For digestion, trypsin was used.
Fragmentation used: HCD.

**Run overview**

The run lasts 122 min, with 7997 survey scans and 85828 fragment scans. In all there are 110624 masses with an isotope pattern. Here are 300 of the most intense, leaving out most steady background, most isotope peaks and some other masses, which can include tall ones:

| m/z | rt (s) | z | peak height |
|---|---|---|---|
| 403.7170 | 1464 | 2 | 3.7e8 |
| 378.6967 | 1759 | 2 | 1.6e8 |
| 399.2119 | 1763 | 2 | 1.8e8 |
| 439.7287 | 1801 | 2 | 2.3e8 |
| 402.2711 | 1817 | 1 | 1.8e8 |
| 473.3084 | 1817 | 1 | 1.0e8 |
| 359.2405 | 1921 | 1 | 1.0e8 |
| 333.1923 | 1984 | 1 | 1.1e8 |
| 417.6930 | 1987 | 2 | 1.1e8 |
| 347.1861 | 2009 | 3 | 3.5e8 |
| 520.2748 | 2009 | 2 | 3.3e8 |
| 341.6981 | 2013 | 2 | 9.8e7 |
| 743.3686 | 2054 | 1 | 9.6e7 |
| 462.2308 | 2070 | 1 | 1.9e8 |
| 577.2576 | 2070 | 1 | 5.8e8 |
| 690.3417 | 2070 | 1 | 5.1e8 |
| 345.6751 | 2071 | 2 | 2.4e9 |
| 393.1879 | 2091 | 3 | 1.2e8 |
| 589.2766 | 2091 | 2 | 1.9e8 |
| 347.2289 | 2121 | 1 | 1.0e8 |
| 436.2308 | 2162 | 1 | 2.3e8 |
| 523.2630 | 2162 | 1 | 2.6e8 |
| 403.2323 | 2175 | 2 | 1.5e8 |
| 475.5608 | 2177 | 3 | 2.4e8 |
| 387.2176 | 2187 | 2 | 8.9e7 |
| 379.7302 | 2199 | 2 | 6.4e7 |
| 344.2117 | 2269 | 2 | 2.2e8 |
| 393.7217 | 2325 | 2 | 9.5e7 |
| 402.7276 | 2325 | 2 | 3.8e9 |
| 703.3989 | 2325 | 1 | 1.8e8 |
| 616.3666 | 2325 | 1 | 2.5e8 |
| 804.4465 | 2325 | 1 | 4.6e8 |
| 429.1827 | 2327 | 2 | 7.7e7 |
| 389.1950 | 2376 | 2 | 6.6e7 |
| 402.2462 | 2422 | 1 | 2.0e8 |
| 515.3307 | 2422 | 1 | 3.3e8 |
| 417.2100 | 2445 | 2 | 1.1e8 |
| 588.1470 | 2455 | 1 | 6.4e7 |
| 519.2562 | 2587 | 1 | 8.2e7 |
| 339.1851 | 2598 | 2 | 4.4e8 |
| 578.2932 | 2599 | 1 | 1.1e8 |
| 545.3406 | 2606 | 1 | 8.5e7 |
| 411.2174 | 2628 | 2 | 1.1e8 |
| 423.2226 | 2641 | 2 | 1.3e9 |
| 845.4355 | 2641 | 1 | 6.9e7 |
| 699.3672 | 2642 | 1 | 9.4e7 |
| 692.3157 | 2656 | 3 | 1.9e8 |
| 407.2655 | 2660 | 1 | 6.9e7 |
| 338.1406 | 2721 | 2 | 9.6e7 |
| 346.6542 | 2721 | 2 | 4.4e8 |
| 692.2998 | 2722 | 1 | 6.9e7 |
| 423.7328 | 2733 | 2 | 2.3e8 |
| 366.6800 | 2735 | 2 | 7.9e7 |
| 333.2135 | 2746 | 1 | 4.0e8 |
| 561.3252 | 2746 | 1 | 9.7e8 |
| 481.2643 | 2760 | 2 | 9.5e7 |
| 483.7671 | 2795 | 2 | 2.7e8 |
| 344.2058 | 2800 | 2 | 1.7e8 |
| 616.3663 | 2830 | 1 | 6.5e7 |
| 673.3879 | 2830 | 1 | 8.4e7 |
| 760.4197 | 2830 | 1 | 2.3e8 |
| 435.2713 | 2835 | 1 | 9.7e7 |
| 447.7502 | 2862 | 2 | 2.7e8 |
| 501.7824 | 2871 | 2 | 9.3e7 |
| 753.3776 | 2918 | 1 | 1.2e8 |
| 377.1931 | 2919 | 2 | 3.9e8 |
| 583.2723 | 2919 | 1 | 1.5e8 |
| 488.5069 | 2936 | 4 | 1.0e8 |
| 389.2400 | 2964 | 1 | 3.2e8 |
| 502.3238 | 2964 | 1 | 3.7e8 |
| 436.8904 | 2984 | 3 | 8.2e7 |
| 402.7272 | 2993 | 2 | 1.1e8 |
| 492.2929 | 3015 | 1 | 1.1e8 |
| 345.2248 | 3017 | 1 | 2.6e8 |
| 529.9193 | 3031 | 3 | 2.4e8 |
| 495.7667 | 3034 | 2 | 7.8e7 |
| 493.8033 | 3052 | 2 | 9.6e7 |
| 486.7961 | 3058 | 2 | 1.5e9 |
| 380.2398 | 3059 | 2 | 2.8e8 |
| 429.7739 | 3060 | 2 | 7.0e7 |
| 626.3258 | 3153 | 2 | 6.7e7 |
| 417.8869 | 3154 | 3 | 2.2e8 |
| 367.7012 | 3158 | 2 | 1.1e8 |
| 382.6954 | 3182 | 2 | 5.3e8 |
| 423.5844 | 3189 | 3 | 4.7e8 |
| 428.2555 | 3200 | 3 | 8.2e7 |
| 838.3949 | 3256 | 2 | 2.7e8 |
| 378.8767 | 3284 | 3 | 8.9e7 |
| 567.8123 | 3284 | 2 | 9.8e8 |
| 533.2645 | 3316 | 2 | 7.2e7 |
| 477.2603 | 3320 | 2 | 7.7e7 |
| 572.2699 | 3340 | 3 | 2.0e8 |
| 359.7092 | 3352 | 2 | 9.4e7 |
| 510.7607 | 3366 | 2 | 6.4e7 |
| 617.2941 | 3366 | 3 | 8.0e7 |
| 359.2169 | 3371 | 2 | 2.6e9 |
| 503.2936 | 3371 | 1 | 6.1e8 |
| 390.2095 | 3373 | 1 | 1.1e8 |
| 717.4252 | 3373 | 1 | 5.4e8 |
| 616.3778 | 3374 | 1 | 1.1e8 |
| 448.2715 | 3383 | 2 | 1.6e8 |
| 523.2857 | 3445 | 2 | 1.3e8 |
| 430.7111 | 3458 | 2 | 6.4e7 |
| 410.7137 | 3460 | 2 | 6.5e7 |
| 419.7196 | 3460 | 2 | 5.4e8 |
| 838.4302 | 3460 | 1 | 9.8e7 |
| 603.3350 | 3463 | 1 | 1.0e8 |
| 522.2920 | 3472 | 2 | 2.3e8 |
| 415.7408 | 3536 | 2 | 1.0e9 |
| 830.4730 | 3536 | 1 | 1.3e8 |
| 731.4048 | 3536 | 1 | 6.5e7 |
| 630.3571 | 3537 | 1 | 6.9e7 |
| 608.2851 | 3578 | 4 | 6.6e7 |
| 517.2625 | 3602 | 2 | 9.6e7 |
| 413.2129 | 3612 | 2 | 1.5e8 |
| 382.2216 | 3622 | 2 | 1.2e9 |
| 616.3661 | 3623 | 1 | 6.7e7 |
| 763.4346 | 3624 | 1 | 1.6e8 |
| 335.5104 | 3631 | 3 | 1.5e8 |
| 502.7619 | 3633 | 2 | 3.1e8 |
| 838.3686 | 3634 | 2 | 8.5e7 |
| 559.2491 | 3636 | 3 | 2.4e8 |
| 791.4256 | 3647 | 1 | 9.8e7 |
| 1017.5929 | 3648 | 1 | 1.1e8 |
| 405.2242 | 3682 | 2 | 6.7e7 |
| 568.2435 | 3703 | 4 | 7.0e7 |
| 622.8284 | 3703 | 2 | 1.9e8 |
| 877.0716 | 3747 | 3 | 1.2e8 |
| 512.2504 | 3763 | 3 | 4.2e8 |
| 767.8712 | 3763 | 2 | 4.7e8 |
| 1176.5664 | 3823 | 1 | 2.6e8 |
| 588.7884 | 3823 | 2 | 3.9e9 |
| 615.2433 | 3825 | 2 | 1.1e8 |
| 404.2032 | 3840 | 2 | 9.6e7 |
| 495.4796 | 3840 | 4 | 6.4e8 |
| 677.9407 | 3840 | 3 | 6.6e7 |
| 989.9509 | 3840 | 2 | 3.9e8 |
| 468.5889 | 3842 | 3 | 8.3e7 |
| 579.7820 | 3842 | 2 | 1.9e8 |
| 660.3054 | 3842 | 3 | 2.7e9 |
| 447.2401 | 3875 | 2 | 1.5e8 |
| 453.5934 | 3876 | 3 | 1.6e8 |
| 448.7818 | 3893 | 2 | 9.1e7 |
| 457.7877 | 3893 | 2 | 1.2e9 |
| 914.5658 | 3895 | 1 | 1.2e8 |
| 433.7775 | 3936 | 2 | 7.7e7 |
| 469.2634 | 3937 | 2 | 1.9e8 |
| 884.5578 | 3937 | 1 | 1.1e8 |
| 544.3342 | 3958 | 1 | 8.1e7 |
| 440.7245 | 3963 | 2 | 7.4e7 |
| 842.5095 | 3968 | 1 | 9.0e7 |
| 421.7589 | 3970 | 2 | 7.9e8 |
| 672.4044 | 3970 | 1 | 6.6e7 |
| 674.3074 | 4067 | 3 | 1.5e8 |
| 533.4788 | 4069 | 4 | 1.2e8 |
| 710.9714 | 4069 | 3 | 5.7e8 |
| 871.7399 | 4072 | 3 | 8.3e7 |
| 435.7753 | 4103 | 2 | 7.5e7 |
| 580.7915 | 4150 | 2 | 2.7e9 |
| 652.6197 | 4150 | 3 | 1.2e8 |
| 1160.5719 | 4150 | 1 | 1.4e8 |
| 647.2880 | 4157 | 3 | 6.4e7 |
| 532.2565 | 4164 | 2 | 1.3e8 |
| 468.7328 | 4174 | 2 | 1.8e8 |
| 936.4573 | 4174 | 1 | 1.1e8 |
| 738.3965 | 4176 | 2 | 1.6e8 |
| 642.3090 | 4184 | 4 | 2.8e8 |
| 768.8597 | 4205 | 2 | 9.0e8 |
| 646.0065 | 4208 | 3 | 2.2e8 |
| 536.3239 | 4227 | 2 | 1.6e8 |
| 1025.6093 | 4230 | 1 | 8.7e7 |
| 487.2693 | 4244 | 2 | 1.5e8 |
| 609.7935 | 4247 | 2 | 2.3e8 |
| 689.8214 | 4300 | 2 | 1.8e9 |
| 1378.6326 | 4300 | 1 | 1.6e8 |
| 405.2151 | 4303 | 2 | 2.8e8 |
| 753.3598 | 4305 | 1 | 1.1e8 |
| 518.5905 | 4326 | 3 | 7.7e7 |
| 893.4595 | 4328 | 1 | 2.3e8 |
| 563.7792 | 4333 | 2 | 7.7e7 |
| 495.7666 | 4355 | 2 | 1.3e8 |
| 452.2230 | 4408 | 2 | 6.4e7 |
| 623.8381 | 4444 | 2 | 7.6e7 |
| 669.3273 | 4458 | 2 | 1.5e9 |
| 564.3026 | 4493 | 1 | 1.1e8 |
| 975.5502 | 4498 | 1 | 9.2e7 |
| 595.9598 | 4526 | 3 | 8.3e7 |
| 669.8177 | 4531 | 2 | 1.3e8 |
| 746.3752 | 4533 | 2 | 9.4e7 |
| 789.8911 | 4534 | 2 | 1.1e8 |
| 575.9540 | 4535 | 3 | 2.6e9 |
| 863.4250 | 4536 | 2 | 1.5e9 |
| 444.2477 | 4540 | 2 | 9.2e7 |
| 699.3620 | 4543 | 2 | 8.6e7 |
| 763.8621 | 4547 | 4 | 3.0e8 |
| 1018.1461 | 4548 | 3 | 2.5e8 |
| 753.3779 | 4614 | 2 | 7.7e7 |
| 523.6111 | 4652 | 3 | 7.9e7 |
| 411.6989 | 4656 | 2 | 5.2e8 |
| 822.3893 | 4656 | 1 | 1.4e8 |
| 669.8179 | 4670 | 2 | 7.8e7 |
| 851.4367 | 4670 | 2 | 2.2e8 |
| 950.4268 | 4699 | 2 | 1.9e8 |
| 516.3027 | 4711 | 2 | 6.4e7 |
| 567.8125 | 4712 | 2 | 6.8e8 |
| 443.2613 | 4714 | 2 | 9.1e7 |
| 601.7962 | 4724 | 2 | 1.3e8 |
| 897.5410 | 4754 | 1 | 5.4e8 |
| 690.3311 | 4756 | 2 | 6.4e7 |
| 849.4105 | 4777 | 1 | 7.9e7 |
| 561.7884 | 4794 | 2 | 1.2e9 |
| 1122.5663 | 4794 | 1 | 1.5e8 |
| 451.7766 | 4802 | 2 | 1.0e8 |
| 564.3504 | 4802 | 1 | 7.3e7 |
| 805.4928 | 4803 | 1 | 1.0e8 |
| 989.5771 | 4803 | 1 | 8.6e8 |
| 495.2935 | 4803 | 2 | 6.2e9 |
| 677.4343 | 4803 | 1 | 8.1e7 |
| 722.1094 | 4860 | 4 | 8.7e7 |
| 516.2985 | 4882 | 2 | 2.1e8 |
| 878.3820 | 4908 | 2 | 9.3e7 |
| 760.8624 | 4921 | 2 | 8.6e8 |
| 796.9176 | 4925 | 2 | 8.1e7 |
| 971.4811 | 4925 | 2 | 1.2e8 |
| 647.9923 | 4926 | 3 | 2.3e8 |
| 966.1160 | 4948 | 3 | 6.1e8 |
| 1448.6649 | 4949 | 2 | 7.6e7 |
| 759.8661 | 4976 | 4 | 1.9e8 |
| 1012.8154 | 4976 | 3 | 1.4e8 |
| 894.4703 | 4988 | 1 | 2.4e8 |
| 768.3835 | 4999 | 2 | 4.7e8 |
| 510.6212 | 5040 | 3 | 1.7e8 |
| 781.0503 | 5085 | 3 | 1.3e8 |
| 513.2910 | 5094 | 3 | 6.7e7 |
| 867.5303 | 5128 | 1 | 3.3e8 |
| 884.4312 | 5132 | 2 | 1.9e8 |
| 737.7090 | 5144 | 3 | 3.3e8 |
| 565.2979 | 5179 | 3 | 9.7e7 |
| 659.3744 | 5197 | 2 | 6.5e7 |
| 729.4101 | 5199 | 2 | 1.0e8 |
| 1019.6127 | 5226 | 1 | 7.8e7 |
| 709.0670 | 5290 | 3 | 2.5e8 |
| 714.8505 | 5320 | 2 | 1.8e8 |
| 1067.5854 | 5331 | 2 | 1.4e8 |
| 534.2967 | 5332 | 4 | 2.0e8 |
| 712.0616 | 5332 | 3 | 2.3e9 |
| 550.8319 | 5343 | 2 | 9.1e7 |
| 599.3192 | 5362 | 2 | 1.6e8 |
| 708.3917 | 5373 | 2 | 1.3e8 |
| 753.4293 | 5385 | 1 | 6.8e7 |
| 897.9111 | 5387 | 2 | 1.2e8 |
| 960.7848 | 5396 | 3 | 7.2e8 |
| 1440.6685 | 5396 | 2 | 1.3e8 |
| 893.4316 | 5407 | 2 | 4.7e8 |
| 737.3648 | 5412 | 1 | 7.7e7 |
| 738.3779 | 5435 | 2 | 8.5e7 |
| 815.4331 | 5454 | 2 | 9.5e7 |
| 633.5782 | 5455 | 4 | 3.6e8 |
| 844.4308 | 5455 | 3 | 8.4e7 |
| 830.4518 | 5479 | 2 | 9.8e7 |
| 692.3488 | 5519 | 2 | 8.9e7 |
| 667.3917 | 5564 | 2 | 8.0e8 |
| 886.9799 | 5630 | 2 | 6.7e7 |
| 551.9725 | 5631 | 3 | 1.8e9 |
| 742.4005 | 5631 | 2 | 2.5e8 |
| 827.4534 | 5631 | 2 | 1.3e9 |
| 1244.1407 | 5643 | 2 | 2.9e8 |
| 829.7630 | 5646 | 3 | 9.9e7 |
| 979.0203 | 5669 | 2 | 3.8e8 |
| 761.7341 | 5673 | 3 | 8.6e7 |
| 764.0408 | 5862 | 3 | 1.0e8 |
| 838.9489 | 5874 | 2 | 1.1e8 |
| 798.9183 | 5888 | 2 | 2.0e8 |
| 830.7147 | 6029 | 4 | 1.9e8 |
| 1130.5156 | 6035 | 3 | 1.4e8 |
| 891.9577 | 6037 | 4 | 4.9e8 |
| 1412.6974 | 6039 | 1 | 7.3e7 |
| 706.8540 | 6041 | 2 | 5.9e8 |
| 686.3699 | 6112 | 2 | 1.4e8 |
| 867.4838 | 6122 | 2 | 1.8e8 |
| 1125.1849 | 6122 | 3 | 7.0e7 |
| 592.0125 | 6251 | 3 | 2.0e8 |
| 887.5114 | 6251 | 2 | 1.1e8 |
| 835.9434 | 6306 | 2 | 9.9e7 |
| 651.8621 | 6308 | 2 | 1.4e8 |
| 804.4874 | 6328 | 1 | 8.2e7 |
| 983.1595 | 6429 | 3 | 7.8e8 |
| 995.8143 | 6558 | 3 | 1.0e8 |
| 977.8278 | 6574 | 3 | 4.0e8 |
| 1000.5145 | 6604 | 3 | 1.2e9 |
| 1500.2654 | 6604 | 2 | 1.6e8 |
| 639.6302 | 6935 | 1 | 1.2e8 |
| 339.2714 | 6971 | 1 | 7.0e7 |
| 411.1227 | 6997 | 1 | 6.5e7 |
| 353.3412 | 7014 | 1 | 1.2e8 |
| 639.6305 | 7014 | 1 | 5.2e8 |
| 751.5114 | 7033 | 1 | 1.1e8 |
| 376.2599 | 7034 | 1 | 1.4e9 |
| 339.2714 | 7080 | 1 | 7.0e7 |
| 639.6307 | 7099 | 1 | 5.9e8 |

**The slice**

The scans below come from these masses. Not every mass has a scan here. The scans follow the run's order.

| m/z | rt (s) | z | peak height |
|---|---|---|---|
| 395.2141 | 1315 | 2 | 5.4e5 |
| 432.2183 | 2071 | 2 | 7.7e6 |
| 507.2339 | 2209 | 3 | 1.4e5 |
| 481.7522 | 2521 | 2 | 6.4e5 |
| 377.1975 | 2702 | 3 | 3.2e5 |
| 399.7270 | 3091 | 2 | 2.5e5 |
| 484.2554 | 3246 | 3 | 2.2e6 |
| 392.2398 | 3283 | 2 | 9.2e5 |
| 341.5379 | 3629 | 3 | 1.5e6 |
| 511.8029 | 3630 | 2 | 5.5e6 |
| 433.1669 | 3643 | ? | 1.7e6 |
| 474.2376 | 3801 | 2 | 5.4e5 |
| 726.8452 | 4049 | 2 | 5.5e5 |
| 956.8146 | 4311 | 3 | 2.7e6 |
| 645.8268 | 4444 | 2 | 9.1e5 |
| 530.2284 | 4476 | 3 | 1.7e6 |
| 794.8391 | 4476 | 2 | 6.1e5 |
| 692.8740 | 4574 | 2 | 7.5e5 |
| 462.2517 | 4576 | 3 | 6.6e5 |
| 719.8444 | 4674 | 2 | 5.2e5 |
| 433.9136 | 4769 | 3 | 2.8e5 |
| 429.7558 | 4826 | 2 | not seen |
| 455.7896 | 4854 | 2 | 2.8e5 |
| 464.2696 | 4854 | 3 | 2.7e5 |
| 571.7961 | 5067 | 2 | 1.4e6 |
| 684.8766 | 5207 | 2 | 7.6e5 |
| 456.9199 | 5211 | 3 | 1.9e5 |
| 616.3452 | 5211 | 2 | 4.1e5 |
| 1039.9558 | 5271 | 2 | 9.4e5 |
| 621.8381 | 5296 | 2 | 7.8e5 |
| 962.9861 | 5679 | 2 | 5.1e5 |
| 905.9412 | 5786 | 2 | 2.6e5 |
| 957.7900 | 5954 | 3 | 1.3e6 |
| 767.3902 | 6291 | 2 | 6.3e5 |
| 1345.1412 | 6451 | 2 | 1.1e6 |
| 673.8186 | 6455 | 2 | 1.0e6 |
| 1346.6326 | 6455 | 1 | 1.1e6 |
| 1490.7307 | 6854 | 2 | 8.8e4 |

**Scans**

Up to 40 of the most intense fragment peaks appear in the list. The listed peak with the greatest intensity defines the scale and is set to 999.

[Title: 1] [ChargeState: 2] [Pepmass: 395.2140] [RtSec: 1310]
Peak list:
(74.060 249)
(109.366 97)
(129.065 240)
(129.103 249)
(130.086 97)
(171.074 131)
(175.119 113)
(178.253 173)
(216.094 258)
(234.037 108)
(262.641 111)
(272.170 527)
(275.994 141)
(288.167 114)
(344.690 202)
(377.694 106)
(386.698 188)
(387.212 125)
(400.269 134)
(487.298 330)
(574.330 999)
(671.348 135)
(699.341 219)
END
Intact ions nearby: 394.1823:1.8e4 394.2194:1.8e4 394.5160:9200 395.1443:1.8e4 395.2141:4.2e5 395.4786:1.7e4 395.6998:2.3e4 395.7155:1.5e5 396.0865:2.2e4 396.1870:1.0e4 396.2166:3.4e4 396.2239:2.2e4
Top hit: TNSSKPR (almost certain, 99%)
Assignments: a1 74.060 | y1 175.119 | y2 272.170 | y6++ 344.690 | prec-NH3++ 386.698 | y3 400.269 | y4 487.298 | y5 574.330 | y6-NH3 671.348

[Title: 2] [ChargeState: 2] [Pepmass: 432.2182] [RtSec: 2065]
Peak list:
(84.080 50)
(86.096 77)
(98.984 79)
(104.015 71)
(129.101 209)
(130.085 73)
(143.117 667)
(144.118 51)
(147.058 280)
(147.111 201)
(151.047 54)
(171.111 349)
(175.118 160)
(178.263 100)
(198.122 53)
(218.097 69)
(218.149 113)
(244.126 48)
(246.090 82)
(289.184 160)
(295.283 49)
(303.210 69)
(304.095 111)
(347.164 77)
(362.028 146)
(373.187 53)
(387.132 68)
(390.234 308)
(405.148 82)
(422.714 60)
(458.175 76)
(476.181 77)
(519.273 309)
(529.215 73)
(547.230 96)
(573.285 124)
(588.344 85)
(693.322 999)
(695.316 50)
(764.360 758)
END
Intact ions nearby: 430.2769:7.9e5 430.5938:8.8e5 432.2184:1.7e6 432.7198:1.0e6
Top hit: VAC[+71.0371]ETAAK (highly likely, 90%)
Assignments: immonium K-NH3 84.080 | y1-H2O 129.101 | y1-NH3 130.085 | a2 143.117 | y1 147.111 | b2 171.111 | internal AC[+71.0371]-CO 218.097 | y2 218.149 | internal TAA 244.126 | internal AC[+71.0371] 246.090 | y3 289.184 | internal C[+71.0371]E 304.095 | y6++ 347.164 | y4 390.234 | internal AC[+71.0371]ET 476.181 | y5 519.273 | y6 693.322 | y7 764.360

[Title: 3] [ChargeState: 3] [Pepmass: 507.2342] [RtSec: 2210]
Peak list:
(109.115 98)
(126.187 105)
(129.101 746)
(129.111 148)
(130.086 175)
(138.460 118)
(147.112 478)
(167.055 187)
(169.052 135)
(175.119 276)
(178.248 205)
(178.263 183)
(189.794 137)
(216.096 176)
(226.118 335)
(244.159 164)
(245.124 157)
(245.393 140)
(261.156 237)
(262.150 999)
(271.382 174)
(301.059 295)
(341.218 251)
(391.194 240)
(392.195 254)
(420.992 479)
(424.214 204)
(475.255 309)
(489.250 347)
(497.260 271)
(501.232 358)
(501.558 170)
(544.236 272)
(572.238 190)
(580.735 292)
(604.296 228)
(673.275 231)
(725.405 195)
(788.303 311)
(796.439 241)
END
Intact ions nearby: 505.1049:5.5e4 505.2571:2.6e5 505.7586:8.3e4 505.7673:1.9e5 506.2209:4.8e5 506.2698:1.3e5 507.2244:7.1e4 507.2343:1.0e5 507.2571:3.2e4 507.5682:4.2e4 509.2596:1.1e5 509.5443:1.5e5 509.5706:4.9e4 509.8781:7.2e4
Top hit: [+42.0106]-ERTDEDKEDVNK (more likely than not, 70%)
Assignments: y1-H2O 129.101 | y1-NH3 130.086 | y1 147.112 | y2 261.156 | y7++ 424.214 | y4 475.255 | prec-H2O+++ 501.232 | prec-NH3+++ 501.558 | b4 544.236 | b9++ 580.735 | y5 604.296 | b5 673.275 | b6 788.303

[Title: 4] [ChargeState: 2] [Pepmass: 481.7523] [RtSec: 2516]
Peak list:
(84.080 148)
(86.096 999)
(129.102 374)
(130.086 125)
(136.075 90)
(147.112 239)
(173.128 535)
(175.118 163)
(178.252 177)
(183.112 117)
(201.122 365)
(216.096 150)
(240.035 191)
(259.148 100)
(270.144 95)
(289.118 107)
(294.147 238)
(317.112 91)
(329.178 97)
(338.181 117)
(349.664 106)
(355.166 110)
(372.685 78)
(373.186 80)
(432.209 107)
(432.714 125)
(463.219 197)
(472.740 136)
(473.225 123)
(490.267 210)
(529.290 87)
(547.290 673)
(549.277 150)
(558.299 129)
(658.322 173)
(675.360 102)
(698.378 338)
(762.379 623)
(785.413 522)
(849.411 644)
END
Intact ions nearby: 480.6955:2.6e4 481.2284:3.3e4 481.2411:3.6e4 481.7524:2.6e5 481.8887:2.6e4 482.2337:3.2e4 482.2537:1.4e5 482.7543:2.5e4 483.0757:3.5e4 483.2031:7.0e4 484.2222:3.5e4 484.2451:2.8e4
Top hit: ISSQGPVM[+15.9949]K (almost certain, 99%)
Assignments: immonium K-NH3 84.080 | immonium L/I 86.096 | y1-H2O 129.102 | y1-NH3 130.086 | y1 147.112 | a2 173.128 | b2-H2O 183.112 | b2 201.122 | internal SQ 216.096 | b3-H2O 270.144 | y2 294.147 | y6++ 338.181 | y7-H2O++ 372.685 | prec-H2O++ 472.740 | y4 490.267 | y5 547.290 | y6-NH3 658.322 | y7-CH4SO 698.378 | y7 762.379 | y8-CH4SO 785.413 | y8 849.411

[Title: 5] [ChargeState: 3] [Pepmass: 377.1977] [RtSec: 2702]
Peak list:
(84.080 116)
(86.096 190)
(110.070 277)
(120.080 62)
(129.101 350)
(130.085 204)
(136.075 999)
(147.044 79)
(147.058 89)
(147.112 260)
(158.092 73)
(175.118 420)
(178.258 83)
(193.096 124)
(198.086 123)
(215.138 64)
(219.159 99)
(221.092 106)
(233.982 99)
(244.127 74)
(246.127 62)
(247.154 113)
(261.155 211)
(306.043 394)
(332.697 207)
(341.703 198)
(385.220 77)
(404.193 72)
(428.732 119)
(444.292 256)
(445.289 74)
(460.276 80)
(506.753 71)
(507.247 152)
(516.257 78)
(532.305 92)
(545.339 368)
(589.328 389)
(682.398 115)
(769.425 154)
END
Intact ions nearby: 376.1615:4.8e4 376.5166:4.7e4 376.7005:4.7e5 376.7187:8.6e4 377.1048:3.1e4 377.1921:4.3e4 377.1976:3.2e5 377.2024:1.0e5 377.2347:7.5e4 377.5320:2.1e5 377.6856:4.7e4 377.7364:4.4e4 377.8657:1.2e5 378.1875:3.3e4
Top hit: VC[+71.0371]SSHTGLVR (highly likely, 90%)
Assignments: immonium L/I 86.096 | immonium H 110.070 | y1-NH3 158.092 | y1 175.118 | a2 246.127 | y6-H2O++ 332.697 | y6++ 341.703 | y7++ 385.220 | y8++ 428.732 | y4 444.292 | y9-H2O++ 506.753 | y9-NH3++ 507.247 | y5 545.339 | y6 682.398 | y7 769.425

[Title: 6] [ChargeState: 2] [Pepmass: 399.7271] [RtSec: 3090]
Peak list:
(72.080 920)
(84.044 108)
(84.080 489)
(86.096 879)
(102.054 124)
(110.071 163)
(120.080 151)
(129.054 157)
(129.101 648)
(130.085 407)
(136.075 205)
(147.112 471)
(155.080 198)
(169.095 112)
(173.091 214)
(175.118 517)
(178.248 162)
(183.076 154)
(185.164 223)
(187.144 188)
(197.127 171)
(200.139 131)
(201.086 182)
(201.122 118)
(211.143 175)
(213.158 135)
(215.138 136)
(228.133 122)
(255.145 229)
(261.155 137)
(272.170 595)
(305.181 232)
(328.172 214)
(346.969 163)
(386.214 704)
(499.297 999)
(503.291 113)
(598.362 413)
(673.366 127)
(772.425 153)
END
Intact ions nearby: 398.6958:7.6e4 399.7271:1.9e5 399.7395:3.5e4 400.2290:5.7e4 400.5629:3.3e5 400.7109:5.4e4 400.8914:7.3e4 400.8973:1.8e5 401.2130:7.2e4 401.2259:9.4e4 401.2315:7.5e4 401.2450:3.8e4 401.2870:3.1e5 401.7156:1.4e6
Top hit: EAVLNPR (almost certain, 99%)
Assignments: immonium V 72.080 | immonium E-H2O 84.044 | immonium L/I 86.096 | a1 102.054 | a2 173.091 | y1 175.118 | b2-H2O 183.076 | internal VL-CO 185.164 | internal LN-CO 200.139 | b2 201.086 | internal VL 213.158 | internal LN 228.133 | y2-NH3 255.145 | y2 272.170 | y3 386.214 | y4 499.297 | y5 598.362

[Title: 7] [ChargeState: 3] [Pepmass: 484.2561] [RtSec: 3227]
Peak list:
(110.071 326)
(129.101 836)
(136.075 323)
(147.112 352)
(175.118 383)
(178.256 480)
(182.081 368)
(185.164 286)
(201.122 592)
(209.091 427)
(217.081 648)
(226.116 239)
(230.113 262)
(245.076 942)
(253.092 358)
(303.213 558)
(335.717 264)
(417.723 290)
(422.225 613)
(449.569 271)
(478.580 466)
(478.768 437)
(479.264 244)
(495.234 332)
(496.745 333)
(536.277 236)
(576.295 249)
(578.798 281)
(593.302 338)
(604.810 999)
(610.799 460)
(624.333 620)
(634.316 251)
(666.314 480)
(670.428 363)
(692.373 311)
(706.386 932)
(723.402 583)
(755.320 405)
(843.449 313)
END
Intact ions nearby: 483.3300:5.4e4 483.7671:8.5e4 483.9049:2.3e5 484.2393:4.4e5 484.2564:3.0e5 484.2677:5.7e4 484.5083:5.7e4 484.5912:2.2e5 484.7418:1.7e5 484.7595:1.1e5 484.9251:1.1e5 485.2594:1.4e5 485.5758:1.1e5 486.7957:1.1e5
Top hit: NKHDLHLRPGTY (almost certain, 99%)
Assignments: immonium H 110.071 | immonium Y 136.075 | y1 182.081 | b2-NH3 226.116 | y7++ 422.225 | prec-NH3+++ 478.580 | y8++ 478.768 | b4 495.234 | y9++ 536.277 | y5 593.302 | y10++ 604.810 | y6 706.386 | y7 843.449

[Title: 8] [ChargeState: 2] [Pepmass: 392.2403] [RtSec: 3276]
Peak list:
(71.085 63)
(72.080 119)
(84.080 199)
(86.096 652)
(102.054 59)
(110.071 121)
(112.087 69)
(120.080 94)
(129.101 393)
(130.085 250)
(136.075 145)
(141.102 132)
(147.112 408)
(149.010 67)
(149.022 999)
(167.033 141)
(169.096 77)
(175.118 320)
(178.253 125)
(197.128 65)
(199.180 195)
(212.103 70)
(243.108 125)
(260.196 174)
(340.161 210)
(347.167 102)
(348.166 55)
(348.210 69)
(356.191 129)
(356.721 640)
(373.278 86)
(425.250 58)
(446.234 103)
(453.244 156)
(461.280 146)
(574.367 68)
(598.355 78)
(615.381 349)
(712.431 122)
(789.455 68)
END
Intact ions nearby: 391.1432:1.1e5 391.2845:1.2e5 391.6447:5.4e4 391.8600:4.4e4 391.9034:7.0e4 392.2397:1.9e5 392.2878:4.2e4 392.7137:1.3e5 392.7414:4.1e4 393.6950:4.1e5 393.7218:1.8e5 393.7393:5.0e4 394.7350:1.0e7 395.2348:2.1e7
Top hit: APNQILK (highly likely, 90%)
Assignments: immonium K-NH3 84.080 | immonium L/I 86.096 | y1-H2O 129.101 | y1-NH3 130.085 | a2 141.102 | y1 147.112 | b2 169.096 | internal PN 212.103 | internal NQ 243.108 | y2 260.196 | internal PNQ 340.161 | y6-NH3++ 348.210 | internal NQI 356.191 | y6++ 356.721 | y3 373.278 | internal PNQI 453.244 | y5-NH3 598.355 | y5 615.381 | y6 712.431

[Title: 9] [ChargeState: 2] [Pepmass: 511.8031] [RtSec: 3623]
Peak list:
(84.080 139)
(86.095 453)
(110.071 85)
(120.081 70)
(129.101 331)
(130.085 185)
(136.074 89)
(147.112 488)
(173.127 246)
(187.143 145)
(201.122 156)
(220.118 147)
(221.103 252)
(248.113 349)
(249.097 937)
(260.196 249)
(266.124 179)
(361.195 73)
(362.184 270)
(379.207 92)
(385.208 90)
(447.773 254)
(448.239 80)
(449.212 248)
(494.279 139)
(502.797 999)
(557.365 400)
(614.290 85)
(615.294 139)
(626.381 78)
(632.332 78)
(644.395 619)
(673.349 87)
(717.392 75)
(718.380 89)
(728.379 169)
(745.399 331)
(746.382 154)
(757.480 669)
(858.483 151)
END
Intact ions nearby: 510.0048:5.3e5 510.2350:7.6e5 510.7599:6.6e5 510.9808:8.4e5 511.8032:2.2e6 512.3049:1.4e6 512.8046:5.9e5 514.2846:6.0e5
Top hit: QHLSPSLIK (almost certain, 99%)
Assignments: immonium K-NH3 84.080 | immonium L/I 86.095 | immonium H 110.071 | y1-H2O 129.101 | y1-NH3 130.085 | y1 147.112 | internal LS-CO 173.127 | internal LS 201.122 | b2-H2O 248.113 | b2-NH3 249.097 | y2 260.196 | b2 266.124 | b3-H2O 361.195 | b3-NH3 362.184 | b3 379.207 | internal LSPS 385.208 | y8++ 447.773 | b4-NH3 449.212 | prec-H2O++ 502.797 | y5 557.365 | y6-H2O 626.381 | y6 644.395 | b7-H2O 745.399 | b7-NH3 746.382 | y7 757.480 | b8-H2O 858.483

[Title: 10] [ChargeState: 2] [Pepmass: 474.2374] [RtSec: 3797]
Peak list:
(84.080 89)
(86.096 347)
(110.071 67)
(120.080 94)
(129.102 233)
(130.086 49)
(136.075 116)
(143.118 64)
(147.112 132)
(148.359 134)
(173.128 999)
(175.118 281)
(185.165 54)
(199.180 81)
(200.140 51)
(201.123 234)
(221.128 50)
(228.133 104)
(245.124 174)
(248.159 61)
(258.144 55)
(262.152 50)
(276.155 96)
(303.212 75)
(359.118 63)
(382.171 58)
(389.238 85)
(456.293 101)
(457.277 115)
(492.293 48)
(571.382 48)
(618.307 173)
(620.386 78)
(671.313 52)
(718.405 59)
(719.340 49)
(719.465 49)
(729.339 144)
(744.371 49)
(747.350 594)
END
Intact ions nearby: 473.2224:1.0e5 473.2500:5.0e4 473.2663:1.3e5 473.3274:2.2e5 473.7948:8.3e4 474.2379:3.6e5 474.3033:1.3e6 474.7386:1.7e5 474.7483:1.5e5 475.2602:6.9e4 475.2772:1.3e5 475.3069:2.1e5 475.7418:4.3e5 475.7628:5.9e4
Top hit: SLENDLEK (almost certain, 99%)
Assignments: immonium K-NH3 84.080 | immonium L/I 86.096 | y1-H2O 129.102 | y1-NH3 130.086 | y1 147.112 | a2 173.128 | b2 201.123 | y2-H2O 258.144 | y2 276.155 | internal END 359.118 | y3 389.238 | y5 618.307 | y6-H2O 729.339 | y6 747.350

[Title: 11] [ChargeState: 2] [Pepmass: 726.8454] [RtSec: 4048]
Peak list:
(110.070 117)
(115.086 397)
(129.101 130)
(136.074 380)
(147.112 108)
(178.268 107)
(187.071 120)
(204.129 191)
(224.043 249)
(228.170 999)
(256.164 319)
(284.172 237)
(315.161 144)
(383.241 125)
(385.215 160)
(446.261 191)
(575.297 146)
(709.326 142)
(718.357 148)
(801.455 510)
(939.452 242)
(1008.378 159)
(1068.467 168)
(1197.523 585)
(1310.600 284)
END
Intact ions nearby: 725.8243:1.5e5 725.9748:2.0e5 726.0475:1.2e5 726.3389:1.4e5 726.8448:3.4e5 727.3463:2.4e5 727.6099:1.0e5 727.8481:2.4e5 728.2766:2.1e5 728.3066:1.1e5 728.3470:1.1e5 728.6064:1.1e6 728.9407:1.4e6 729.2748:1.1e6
Top hit: none found

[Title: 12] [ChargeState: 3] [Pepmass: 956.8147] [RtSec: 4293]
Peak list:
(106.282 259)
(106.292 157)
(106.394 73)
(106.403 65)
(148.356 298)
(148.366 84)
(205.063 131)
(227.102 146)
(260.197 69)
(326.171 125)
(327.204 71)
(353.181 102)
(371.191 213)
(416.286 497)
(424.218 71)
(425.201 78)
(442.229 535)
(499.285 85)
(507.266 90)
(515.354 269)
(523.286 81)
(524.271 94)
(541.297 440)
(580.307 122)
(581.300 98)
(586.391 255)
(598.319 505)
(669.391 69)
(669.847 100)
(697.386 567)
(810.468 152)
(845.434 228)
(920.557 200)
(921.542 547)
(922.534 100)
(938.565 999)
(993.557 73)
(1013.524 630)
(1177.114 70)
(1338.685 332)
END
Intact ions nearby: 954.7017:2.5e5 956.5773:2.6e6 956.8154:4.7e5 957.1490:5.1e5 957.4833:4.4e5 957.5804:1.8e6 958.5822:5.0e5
Top hit: GM[+15.9949]AELNVQESKVEVPEVPAPTKNEEK (about even, 60%)
Assignments: b2 205.063 | y9++ 507.266 | y12++ 669.847 | y7 845.434 | y9 1013.524 | y12 1338.685

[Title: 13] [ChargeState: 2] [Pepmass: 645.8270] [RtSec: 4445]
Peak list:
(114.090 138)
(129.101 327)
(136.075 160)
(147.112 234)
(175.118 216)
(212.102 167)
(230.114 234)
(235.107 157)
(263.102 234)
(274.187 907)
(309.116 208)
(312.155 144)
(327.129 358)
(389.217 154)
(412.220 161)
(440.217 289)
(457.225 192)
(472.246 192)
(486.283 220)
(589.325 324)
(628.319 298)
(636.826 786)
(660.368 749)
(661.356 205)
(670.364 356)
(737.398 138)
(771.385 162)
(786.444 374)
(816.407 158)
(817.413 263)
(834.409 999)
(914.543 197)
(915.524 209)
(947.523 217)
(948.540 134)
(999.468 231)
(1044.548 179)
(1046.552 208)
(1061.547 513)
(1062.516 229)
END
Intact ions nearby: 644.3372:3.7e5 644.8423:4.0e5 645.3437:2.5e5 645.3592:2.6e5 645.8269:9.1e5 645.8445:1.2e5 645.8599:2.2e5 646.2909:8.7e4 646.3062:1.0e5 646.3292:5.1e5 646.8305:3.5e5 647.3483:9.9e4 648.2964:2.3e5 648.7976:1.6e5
Top hit: QTNLC[+71.0371]ASLDVR (highly likely, 90%)
Assignments: y1 175.118 | b2-H2O 212.102 | b2 230.114 | y2 274.187 | b3-NH3 327.129 | y3 389.217 | b4-NH3 440.217 | y5 589.325 | prec-H2O++ 636.826 | y6 660.368 | y7-H2O 816.407 | y7 834.409 | b9-H2O 999.468 | y9 1061.547

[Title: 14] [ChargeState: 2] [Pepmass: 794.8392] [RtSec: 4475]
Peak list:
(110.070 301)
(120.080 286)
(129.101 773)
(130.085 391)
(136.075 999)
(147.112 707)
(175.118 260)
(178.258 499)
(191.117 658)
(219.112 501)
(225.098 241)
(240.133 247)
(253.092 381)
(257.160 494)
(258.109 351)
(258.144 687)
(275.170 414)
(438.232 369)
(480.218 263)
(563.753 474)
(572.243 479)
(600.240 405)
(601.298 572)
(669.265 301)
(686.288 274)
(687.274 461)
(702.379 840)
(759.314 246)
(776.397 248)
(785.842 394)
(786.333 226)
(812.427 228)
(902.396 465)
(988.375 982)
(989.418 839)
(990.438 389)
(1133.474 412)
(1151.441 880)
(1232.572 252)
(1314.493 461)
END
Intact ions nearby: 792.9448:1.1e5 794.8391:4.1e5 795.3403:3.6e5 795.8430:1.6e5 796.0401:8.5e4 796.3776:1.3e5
Top hit: AFEDHSWDYYQK (almost certain, 99%)
Assignments: immonium H 110.070 | immonium F 120.080 | y1-H2O 129.101 | y1-NH3 130.085 | immonium Y 136.075 | y1 147.112 | a2 191.117 | b2 219.112 | internal HS 225.098 | internal DH 253.092 | y2-H2O 257.160 | y2-NH3 258.144 | y2 275.170 | y3 438.232 | y8++ 563.753 | a5 572.243 | b5 600.240 | y4 601.298 | b6-H2O 669.265 | b6 687.274 | y11++ 759.314 | prec-H2O++ 785.842 | prec-NH3++ 786.333 | y6 902.396 | b8 988.375 | y7 989.418 | b9 1151.441 | b10 1314.493

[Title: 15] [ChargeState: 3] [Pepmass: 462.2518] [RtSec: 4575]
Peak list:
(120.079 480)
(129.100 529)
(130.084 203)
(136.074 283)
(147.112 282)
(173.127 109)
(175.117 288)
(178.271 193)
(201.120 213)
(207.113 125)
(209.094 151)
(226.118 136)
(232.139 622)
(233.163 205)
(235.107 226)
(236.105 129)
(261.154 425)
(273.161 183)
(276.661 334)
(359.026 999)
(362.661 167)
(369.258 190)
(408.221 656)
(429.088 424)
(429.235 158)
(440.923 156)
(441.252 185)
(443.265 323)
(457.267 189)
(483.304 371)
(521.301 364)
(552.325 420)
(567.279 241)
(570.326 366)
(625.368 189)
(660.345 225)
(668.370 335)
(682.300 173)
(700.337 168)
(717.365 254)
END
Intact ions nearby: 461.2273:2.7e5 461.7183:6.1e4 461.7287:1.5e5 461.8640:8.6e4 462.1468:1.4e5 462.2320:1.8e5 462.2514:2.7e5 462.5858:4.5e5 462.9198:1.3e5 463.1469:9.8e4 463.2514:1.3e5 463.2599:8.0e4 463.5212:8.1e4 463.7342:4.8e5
Top hit: RVINSM[+15.9949]FIFNK (almost certain, 99%)
Assignments: b2-NH3++ 120.079 | y1-H2O 129.100 | y1-NH3 130.084 | y1 147.112 | y2 261.154 | b5-H2O++ 276.661 | b3 369.258 | y3 408.221 | b4 483.304 | y4 521.301 | b5-H2O 552.325 | b5 570.326 | y5 668.370 | b6-NH3 700.337 | b6 717.365

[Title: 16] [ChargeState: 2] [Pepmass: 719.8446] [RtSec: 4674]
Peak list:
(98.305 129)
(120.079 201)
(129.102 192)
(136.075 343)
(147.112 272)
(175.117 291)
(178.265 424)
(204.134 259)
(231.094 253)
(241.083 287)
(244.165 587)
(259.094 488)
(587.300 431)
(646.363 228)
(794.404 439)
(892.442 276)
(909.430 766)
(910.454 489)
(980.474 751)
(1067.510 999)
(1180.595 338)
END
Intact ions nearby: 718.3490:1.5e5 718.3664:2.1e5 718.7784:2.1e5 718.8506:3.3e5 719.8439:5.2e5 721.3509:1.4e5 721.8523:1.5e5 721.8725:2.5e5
Top hit: EEISAN[+0.9840]GTSFLNR (almost certain, 99%)
Assignments: immonium F 120.079 | y1 175.117 | a2 231.094 | b2-H2O 241.083 | b2 259.094 | y7 794.404 | y8 909.430 | y9 980.474 | y10 1067.510 | y11 1180.595

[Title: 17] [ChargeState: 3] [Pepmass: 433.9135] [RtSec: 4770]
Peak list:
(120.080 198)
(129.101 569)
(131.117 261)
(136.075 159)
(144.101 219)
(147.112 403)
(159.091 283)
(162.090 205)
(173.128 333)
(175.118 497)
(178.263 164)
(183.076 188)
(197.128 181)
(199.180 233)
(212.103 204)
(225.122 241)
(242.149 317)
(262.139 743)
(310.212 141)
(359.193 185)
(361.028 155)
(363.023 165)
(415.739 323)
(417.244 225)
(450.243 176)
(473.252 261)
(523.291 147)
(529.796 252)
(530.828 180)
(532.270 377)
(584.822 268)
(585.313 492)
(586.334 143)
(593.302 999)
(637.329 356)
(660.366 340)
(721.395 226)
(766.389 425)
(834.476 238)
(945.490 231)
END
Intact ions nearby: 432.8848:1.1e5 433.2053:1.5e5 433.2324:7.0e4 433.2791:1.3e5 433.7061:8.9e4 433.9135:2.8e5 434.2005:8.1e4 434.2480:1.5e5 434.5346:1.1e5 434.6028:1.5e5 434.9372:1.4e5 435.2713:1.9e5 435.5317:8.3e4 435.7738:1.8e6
Top hit: LQLDGLKDIER (almost certain, 99%)
Assignments: y1 175.118 | b2-NH3 225.122 | b2 242.149 | y7++ 415.739 | y3 417.244 | y8++ 473.252 | y9++ 529.796 | y4 532.270 | y10-H2O++ 584.822 | y10-NH3++ 585.313 | y5 660.366 | y8 945.490

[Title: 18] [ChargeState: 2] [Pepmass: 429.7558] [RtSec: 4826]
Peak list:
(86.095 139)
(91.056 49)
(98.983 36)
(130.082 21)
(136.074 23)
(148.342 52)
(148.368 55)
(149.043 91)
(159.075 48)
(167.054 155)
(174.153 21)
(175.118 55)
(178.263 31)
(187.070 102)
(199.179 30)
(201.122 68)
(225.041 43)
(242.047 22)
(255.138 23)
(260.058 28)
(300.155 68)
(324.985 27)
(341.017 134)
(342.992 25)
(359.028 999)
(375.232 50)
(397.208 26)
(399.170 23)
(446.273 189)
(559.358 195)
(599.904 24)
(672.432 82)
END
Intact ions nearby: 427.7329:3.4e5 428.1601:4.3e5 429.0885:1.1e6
Top hit: DALLASIR (highly likely, 85%)
Assignments: immonium L/I 86.095 | a2 159.075 | y1 175.118 | b2 187.070 | b3 300.155 | y3 375.232 | y4 446.273 | y5 559.358 | y6 672.432

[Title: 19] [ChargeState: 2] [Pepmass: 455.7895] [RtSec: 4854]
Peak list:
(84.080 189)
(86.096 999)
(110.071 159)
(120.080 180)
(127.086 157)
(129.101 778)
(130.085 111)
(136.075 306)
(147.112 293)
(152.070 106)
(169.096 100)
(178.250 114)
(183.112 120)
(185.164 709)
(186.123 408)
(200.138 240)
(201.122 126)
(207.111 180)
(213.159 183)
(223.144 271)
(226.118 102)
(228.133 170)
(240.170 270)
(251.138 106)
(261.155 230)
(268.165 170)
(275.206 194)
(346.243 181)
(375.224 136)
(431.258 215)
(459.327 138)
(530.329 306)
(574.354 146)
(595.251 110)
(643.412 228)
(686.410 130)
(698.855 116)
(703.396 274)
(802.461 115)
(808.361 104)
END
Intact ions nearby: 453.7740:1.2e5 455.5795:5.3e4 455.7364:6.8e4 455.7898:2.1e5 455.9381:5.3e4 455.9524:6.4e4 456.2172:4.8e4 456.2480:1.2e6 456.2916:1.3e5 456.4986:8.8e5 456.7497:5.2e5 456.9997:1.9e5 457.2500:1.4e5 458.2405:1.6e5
Top hit: no confident match

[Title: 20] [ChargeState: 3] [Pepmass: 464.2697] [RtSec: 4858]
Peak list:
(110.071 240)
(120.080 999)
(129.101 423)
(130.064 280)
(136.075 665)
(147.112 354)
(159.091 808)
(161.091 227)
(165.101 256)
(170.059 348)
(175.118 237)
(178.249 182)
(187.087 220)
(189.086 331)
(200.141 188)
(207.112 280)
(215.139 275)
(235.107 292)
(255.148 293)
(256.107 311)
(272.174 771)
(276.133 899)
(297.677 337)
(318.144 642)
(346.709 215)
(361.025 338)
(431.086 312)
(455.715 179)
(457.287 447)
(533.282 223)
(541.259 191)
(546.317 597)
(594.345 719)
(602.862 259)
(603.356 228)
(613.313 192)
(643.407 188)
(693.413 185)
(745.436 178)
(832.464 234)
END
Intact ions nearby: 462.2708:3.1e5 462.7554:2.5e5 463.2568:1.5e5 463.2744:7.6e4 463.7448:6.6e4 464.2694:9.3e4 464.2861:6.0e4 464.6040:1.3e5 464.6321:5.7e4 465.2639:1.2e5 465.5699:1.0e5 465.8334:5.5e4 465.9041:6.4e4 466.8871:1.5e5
Top hit: WIGLDLVHGKPR (almost certain, 99%)
Assignments: immonium H 110.071 | immonium W 159.091 | y1 175.118 | y2-NH3 255.148 | y2 272.174 | y5++ 297.677 | y4 457.287 | y10++ 546.317 | y5 594.345 | y11++ 602.862 | y6 693.413

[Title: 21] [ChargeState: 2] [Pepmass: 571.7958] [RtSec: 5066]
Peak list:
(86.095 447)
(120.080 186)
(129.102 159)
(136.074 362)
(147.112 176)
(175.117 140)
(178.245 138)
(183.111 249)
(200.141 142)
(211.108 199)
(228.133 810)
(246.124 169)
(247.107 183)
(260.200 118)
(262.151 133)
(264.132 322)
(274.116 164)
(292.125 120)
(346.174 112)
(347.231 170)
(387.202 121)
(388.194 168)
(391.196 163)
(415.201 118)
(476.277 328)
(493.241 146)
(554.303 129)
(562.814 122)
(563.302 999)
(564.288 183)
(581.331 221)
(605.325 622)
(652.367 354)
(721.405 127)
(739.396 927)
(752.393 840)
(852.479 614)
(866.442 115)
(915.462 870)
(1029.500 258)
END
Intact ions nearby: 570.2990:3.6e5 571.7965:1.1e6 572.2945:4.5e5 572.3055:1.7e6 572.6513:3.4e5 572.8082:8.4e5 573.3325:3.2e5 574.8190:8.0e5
Top hit: LNYFETISR (almost certain, 99%)
Assignments: immonium L/I 86.095 | immonium F 120.080 | immonium Y 136.074 | y1 175.117 | a2 200.141 | b2-NH3 211.108 | b2 228.133 | y2 262.151 | b3 391.196 | y4 476.277 | y5 605.325 | y6 752.393 | y7 915.462 | y8 1029.500

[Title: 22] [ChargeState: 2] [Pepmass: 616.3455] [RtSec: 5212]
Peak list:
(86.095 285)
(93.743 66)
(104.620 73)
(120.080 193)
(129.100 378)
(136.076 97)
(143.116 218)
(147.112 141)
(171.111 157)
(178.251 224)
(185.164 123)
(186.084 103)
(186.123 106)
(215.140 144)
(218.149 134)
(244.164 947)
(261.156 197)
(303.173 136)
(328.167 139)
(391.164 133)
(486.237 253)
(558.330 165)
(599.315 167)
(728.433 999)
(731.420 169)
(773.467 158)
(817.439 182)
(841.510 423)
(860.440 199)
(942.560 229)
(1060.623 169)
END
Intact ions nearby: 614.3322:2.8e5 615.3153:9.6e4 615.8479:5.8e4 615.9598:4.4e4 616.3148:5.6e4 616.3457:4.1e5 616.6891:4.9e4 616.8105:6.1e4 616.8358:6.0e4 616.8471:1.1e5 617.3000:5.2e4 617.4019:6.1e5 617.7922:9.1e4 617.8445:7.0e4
Top hit: GTMTLIGGVVAGR (highly likely, 90%)
Assignments: immonium L/I 86.095 | y3 303.173 | b4 391.164 | b5-H2O 486.237 | y6 558.330 | b6-H2O 599.315 | y8 728.433 | y9 841.510 | y10 942.560

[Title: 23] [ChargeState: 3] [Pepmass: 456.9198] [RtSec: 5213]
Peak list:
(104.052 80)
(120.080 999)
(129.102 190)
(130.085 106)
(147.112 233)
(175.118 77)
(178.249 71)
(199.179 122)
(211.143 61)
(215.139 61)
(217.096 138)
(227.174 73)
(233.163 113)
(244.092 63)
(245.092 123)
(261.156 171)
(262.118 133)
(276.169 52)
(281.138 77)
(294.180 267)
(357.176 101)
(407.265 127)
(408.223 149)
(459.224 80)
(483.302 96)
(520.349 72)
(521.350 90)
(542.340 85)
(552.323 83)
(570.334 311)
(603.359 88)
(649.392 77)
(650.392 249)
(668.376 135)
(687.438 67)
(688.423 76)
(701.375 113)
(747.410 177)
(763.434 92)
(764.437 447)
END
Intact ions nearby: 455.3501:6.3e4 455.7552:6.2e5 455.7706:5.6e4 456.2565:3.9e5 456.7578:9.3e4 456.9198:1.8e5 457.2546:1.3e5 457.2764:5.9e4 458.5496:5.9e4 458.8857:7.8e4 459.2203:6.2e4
Compared with scan 15, the neutral mass is about 16.00 Da lighter. Recurring here: that scan's b4, b5, y1, y2, y3 and y5. Shifted by that mass: that scan's b6 to 701.375.
Top hit: RVINSMFIFNK (almost certain, 99%)
Assignments: immonium M 104.052 | b2-NH3++ 120.080 | y1-H2O 129.102 | y1-NH3 130.085 | y1 147.112 | y2 261.156 | internal FN 262.118 | y3 408.223 | b4 483.302 | a5 542.340 | b5-H2O 552.323 | b5 570.334 | y5 668.376 | b6 701.375

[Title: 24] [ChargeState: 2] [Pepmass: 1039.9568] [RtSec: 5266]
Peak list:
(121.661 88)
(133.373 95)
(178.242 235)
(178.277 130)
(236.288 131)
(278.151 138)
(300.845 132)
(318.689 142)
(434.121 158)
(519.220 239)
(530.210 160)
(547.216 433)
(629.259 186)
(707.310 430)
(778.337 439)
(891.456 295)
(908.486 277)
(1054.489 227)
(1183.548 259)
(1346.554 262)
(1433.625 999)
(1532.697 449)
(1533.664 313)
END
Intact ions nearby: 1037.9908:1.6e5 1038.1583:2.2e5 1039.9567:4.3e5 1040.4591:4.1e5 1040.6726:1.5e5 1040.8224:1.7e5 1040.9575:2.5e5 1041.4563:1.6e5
Top hit: DGM[+15.9949]NLVSYEYIAC[+71.0371]QEEK (highly likely, 90%)
Assignments: b5 547.216 | b6-NH3 629.259 | y5 707.310 | y6 778.337 | y8 1054.489 | y9 1183.548 | y11 1433.625 | y12 1532.697

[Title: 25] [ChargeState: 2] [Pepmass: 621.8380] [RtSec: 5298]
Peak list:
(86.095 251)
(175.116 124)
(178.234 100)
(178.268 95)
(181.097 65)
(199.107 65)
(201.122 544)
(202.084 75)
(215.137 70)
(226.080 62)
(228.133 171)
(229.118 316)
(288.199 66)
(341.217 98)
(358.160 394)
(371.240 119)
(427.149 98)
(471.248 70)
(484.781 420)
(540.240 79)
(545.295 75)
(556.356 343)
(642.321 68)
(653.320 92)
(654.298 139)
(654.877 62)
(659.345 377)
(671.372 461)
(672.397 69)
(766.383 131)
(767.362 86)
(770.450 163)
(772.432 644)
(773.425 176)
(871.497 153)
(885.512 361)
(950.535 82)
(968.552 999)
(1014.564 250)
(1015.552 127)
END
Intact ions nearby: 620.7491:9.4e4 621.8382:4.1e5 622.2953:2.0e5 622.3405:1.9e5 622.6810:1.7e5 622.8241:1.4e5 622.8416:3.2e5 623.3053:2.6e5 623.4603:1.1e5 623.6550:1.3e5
Top hit: DLEIINQELR (almost certain, 99%)
Assignments: immonium L/I 86.095 | y1 175.116 | a2 201.122 | internal IN 228.133 | b2 229.118 | y2 288.199 | internal IIN 341.217 | b3 358.160 | b4 471.248 | y4 545.295 | y5-NH3 642.321 | y5 659.345 | y6 772.432 | y7 885.512 | y8 1014.564

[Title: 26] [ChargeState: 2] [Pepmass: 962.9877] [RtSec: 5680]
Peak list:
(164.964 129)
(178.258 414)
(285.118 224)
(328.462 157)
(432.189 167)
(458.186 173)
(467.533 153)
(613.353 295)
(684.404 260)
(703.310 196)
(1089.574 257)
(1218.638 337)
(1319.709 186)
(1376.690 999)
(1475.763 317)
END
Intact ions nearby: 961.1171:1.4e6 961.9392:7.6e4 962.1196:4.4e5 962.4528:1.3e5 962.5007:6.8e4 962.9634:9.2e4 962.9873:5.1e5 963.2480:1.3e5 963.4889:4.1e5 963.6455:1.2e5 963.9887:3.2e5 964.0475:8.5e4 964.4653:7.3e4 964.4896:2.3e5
Top hit: TNSFVGTEEYLAPEVIR (highly likely, 85%)
Assignments: b3-H2O 285.118 | b4-H2O 432.189 | y6 684.404 | y9 1089.574 | y10 1218.638 | y11 1319.709 | y12 1376.690 | y13 1475.763

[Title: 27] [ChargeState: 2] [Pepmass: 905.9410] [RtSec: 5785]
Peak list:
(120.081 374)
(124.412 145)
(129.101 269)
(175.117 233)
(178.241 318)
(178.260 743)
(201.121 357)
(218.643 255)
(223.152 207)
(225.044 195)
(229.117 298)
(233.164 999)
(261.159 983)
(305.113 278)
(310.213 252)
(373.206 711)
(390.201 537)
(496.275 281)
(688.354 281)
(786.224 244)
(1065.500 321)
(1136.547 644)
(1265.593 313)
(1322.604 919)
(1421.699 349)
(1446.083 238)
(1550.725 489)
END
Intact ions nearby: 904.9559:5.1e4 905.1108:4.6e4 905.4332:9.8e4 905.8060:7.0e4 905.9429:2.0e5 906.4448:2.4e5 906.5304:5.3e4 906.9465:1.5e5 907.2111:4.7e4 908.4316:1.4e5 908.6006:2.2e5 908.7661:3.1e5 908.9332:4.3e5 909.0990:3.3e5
Top hit: FIEVGEAYDVLSDPEK (almost certain, 99%)
Assignments: immonium F 120.081 | y1-H2O 129.101 | internal LS 201.121 | internal EV 229.117 | a2 233.164 | b2 261.159 | y3 373.206 | b3 390.201 | y6 688.354 | y9 1065.500 | y10 1136.547 | y11 1265.593 | y12 1322.604 | y13 1421.699 | y14 1550.725

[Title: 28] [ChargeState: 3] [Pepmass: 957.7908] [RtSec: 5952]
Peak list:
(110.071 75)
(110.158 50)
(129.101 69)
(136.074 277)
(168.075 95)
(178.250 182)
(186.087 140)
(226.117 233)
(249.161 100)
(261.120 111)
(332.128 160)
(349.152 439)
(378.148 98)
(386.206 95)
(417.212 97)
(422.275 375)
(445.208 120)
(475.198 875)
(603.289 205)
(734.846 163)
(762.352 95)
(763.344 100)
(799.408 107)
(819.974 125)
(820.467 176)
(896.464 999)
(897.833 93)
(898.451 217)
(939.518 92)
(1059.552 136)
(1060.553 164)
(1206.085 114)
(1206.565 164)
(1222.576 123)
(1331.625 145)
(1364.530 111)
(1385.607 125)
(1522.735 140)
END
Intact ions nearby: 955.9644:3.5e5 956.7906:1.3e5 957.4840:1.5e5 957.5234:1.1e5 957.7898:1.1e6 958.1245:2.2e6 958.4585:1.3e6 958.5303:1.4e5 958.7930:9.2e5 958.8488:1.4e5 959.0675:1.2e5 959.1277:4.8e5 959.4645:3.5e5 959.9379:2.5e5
Top hit: QGYLGNFVNNEIHYYYPPVKPQGC[+71.0371] (highly likely, 90%)
Assignments: immonium H 110.071 | immonium Y 136.074 | b2-H2O 168.075 | b2 186.087 | internal PQ 226.117 | b3-NH3 332.128 | b3 349.152 | y3 378.148 | internal PPVK 422.275 | b4-NH3 445.208 | y4 475.198 | y5 603.289 | b13-H2O++ 734.846 | b7-H2O 762.352 | b7-NH3 763.344 | y7 799.408 | y8 896.464 | y10 1222.576 | b12-H2O 1331.625 | y12 1522.735

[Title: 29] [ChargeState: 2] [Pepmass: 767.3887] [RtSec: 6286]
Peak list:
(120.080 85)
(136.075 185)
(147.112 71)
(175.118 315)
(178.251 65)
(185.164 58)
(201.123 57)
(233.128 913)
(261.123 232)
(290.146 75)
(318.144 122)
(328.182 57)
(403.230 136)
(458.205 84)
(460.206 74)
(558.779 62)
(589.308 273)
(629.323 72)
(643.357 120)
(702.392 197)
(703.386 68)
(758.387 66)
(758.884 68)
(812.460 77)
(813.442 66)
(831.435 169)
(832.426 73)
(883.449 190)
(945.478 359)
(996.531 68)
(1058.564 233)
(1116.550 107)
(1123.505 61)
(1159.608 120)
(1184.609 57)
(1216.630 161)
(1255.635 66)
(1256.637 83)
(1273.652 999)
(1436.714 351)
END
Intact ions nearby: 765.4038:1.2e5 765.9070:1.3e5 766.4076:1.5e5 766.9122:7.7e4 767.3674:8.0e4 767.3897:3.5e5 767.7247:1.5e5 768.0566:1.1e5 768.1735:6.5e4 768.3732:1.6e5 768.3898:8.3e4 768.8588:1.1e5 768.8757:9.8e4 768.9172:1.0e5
Top hit: PYGGTLNELWLDR (almost certain, 99%)
Assignments: immonium Y 136.075 | y1 175.118 | a2 233.128 | b2 261.123 | y2 290.146 | b3 318.144 | y3 403.230 | b5-H2O 458.205 | y5 702.392 | prec-H2O++ 758.387 | prec-H2O++ 13C 758.884 | y6 831.435 | y8 1058.564 | y9 1159.608 | y10 1216.630 | y11-H2O 1255.635 | y11-H2O 13C 1256.637 | y11 1273.652 | y12 1436.714

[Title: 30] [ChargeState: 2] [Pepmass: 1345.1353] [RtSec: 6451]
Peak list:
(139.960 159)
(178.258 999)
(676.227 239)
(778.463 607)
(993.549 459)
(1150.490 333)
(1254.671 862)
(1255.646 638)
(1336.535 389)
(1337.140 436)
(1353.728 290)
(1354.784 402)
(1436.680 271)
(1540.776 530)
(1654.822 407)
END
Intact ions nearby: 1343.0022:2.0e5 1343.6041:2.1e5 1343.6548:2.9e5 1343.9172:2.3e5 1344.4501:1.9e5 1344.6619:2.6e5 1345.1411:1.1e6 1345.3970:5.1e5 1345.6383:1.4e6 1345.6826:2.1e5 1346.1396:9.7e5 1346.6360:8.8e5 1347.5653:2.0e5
Top hit: FYTEWGNHDWVFNNTPVFFLR (highly likely, 90%)
Assignments: y6 778.463 | y8 993.549 | y10 1254.671 | b10 1336.535 | y11 1353.728 | y13 1654.822

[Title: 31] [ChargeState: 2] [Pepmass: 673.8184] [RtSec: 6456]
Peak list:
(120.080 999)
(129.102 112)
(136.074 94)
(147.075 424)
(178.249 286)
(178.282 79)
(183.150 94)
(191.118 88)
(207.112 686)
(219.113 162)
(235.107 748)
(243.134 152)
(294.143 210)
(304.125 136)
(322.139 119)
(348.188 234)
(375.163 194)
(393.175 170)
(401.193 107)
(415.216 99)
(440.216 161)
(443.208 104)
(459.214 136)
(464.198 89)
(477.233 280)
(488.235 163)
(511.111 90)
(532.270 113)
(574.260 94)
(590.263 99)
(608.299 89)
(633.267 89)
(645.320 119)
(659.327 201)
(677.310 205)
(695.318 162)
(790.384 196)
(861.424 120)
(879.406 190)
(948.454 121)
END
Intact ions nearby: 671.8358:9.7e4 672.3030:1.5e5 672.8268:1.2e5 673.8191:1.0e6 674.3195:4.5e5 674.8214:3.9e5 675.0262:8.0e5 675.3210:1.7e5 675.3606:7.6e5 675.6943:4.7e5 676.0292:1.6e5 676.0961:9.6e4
Top hit: SFIEMSLASSFAG (almost certain, 99%)
Assignments: immonium F 120.080 | y2 147.075 | internal FA-CO 191.118 | a2 207.112 | internal FA 219.113 | b2 235.107 | internal IE 243.134 | y3 294.143 | internal SSF 322.139 | b3 348.188 | internal ASSF 393.175 | b4-H2O 459.214 | b4 477.233 | b5-H2O 590.263 | b7-H2O 790.384 | b8-H2O 861.424 | b9-H2O 948.454

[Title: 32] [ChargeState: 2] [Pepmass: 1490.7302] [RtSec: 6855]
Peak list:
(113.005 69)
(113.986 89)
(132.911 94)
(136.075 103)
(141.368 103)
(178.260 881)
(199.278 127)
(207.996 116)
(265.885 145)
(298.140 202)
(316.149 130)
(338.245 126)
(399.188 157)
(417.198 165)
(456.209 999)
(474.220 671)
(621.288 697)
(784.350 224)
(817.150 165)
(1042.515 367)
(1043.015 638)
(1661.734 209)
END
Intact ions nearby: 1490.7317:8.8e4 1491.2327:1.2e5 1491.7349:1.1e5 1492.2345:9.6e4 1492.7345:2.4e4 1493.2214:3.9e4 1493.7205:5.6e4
Top hit: [+42.0106]-SSVTGFYIPPISFFGEGALEETADYIK (about even, 60%)
Assignments: immonium Y 136.075 | b3-H2O 298.140 | b3 316.149 | b4-H2O 399.188 | b4 417.198 | b5-H2O 456.209 | b5 474.220 | b6 621.288 | b7 784.350 | y19++ 1042.515 | y19++ 13C 1043.015

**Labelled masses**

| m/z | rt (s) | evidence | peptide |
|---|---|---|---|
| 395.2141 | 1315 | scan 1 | TNSSKPR |
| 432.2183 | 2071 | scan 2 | VAC[+71.0371]ETAAK |
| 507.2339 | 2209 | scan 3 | [+42.0106]-ERTDEDKEDVNK (uncertain) |
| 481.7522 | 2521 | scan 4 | ISSQGPVM[+15.9949]K |
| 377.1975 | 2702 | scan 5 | VC[+71.0371]SSHTGLVR |
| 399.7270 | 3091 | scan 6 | EAVLNPR |
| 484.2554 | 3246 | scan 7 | NKHDLHLRPGTY |
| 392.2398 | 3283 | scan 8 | APNQILK |
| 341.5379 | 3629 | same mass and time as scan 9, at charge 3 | QHLSPSLIK |
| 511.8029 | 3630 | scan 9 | QHLSPSLIK |
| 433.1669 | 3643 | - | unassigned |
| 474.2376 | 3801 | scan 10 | SLENDLEK |
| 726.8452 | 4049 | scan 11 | unassigned |
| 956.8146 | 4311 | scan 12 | GM[+15.9949]AELNVQESKVEVPEVPAPTKNEEK (uncertain) |
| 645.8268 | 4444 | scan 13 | QTNLC[+71.0371]ASLDVR |
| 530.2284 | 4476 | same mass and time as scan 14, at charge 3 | AFEDHSWDYYQK |
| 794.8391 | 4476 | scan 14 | AFEDHSWDYYQK |
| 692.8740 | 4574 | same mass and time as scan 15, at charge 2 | RVINSM[+15.9949]FIFNK |
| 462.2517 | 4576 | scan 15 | RVINSM[+15.9949]FIFNK |
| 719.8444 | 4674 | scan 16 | EEISAN[+0.9840]GTSFLNR |
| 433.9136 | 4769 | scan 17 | LQLDGLKDIER |
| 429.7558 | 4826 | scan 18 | DALLASIR |
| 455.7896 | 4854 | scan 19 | unassigned |
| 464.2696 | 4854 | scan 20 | WIGLDLVHGKPR |
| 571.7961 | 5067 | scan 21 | LNYFETISR |
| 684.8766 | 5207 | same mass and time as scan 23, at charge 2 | RVINSMFIFNK |
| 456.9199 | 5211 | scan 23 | RVINSMFIFNK |
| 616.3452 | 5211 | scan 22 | GTMTLIGGVVAGR |
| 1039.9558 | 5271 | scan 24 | DGM[+15.9949]NLVSYEYIAC[+71.0371]QEEK |
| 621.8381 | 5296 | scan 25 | DLEIINQELR |
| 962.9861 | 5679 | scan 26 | TNSFVGTEEYLAPEVIR |
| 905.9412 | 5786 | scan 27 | FIEVGEAYDVLSDPEK |
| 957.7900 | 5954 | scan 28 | QGYLGNFVNNEIHYYYPPVKPQGC[+71.0371] |
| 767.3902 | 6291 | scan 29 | PYGGTLNELWLDR |
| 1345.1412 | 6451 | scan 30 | FYTEWGNHDWVFNNTPVFFLR |
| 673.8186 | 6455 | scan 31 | SFIEMSLASSFAG |
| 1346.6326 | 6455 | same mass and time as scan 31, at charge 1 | SFIEMSLASSFAG |
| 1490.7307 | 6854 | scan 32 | [+42.0106]-SSVTGFYIPPISFFGEGALEETADYIK (uncertain) |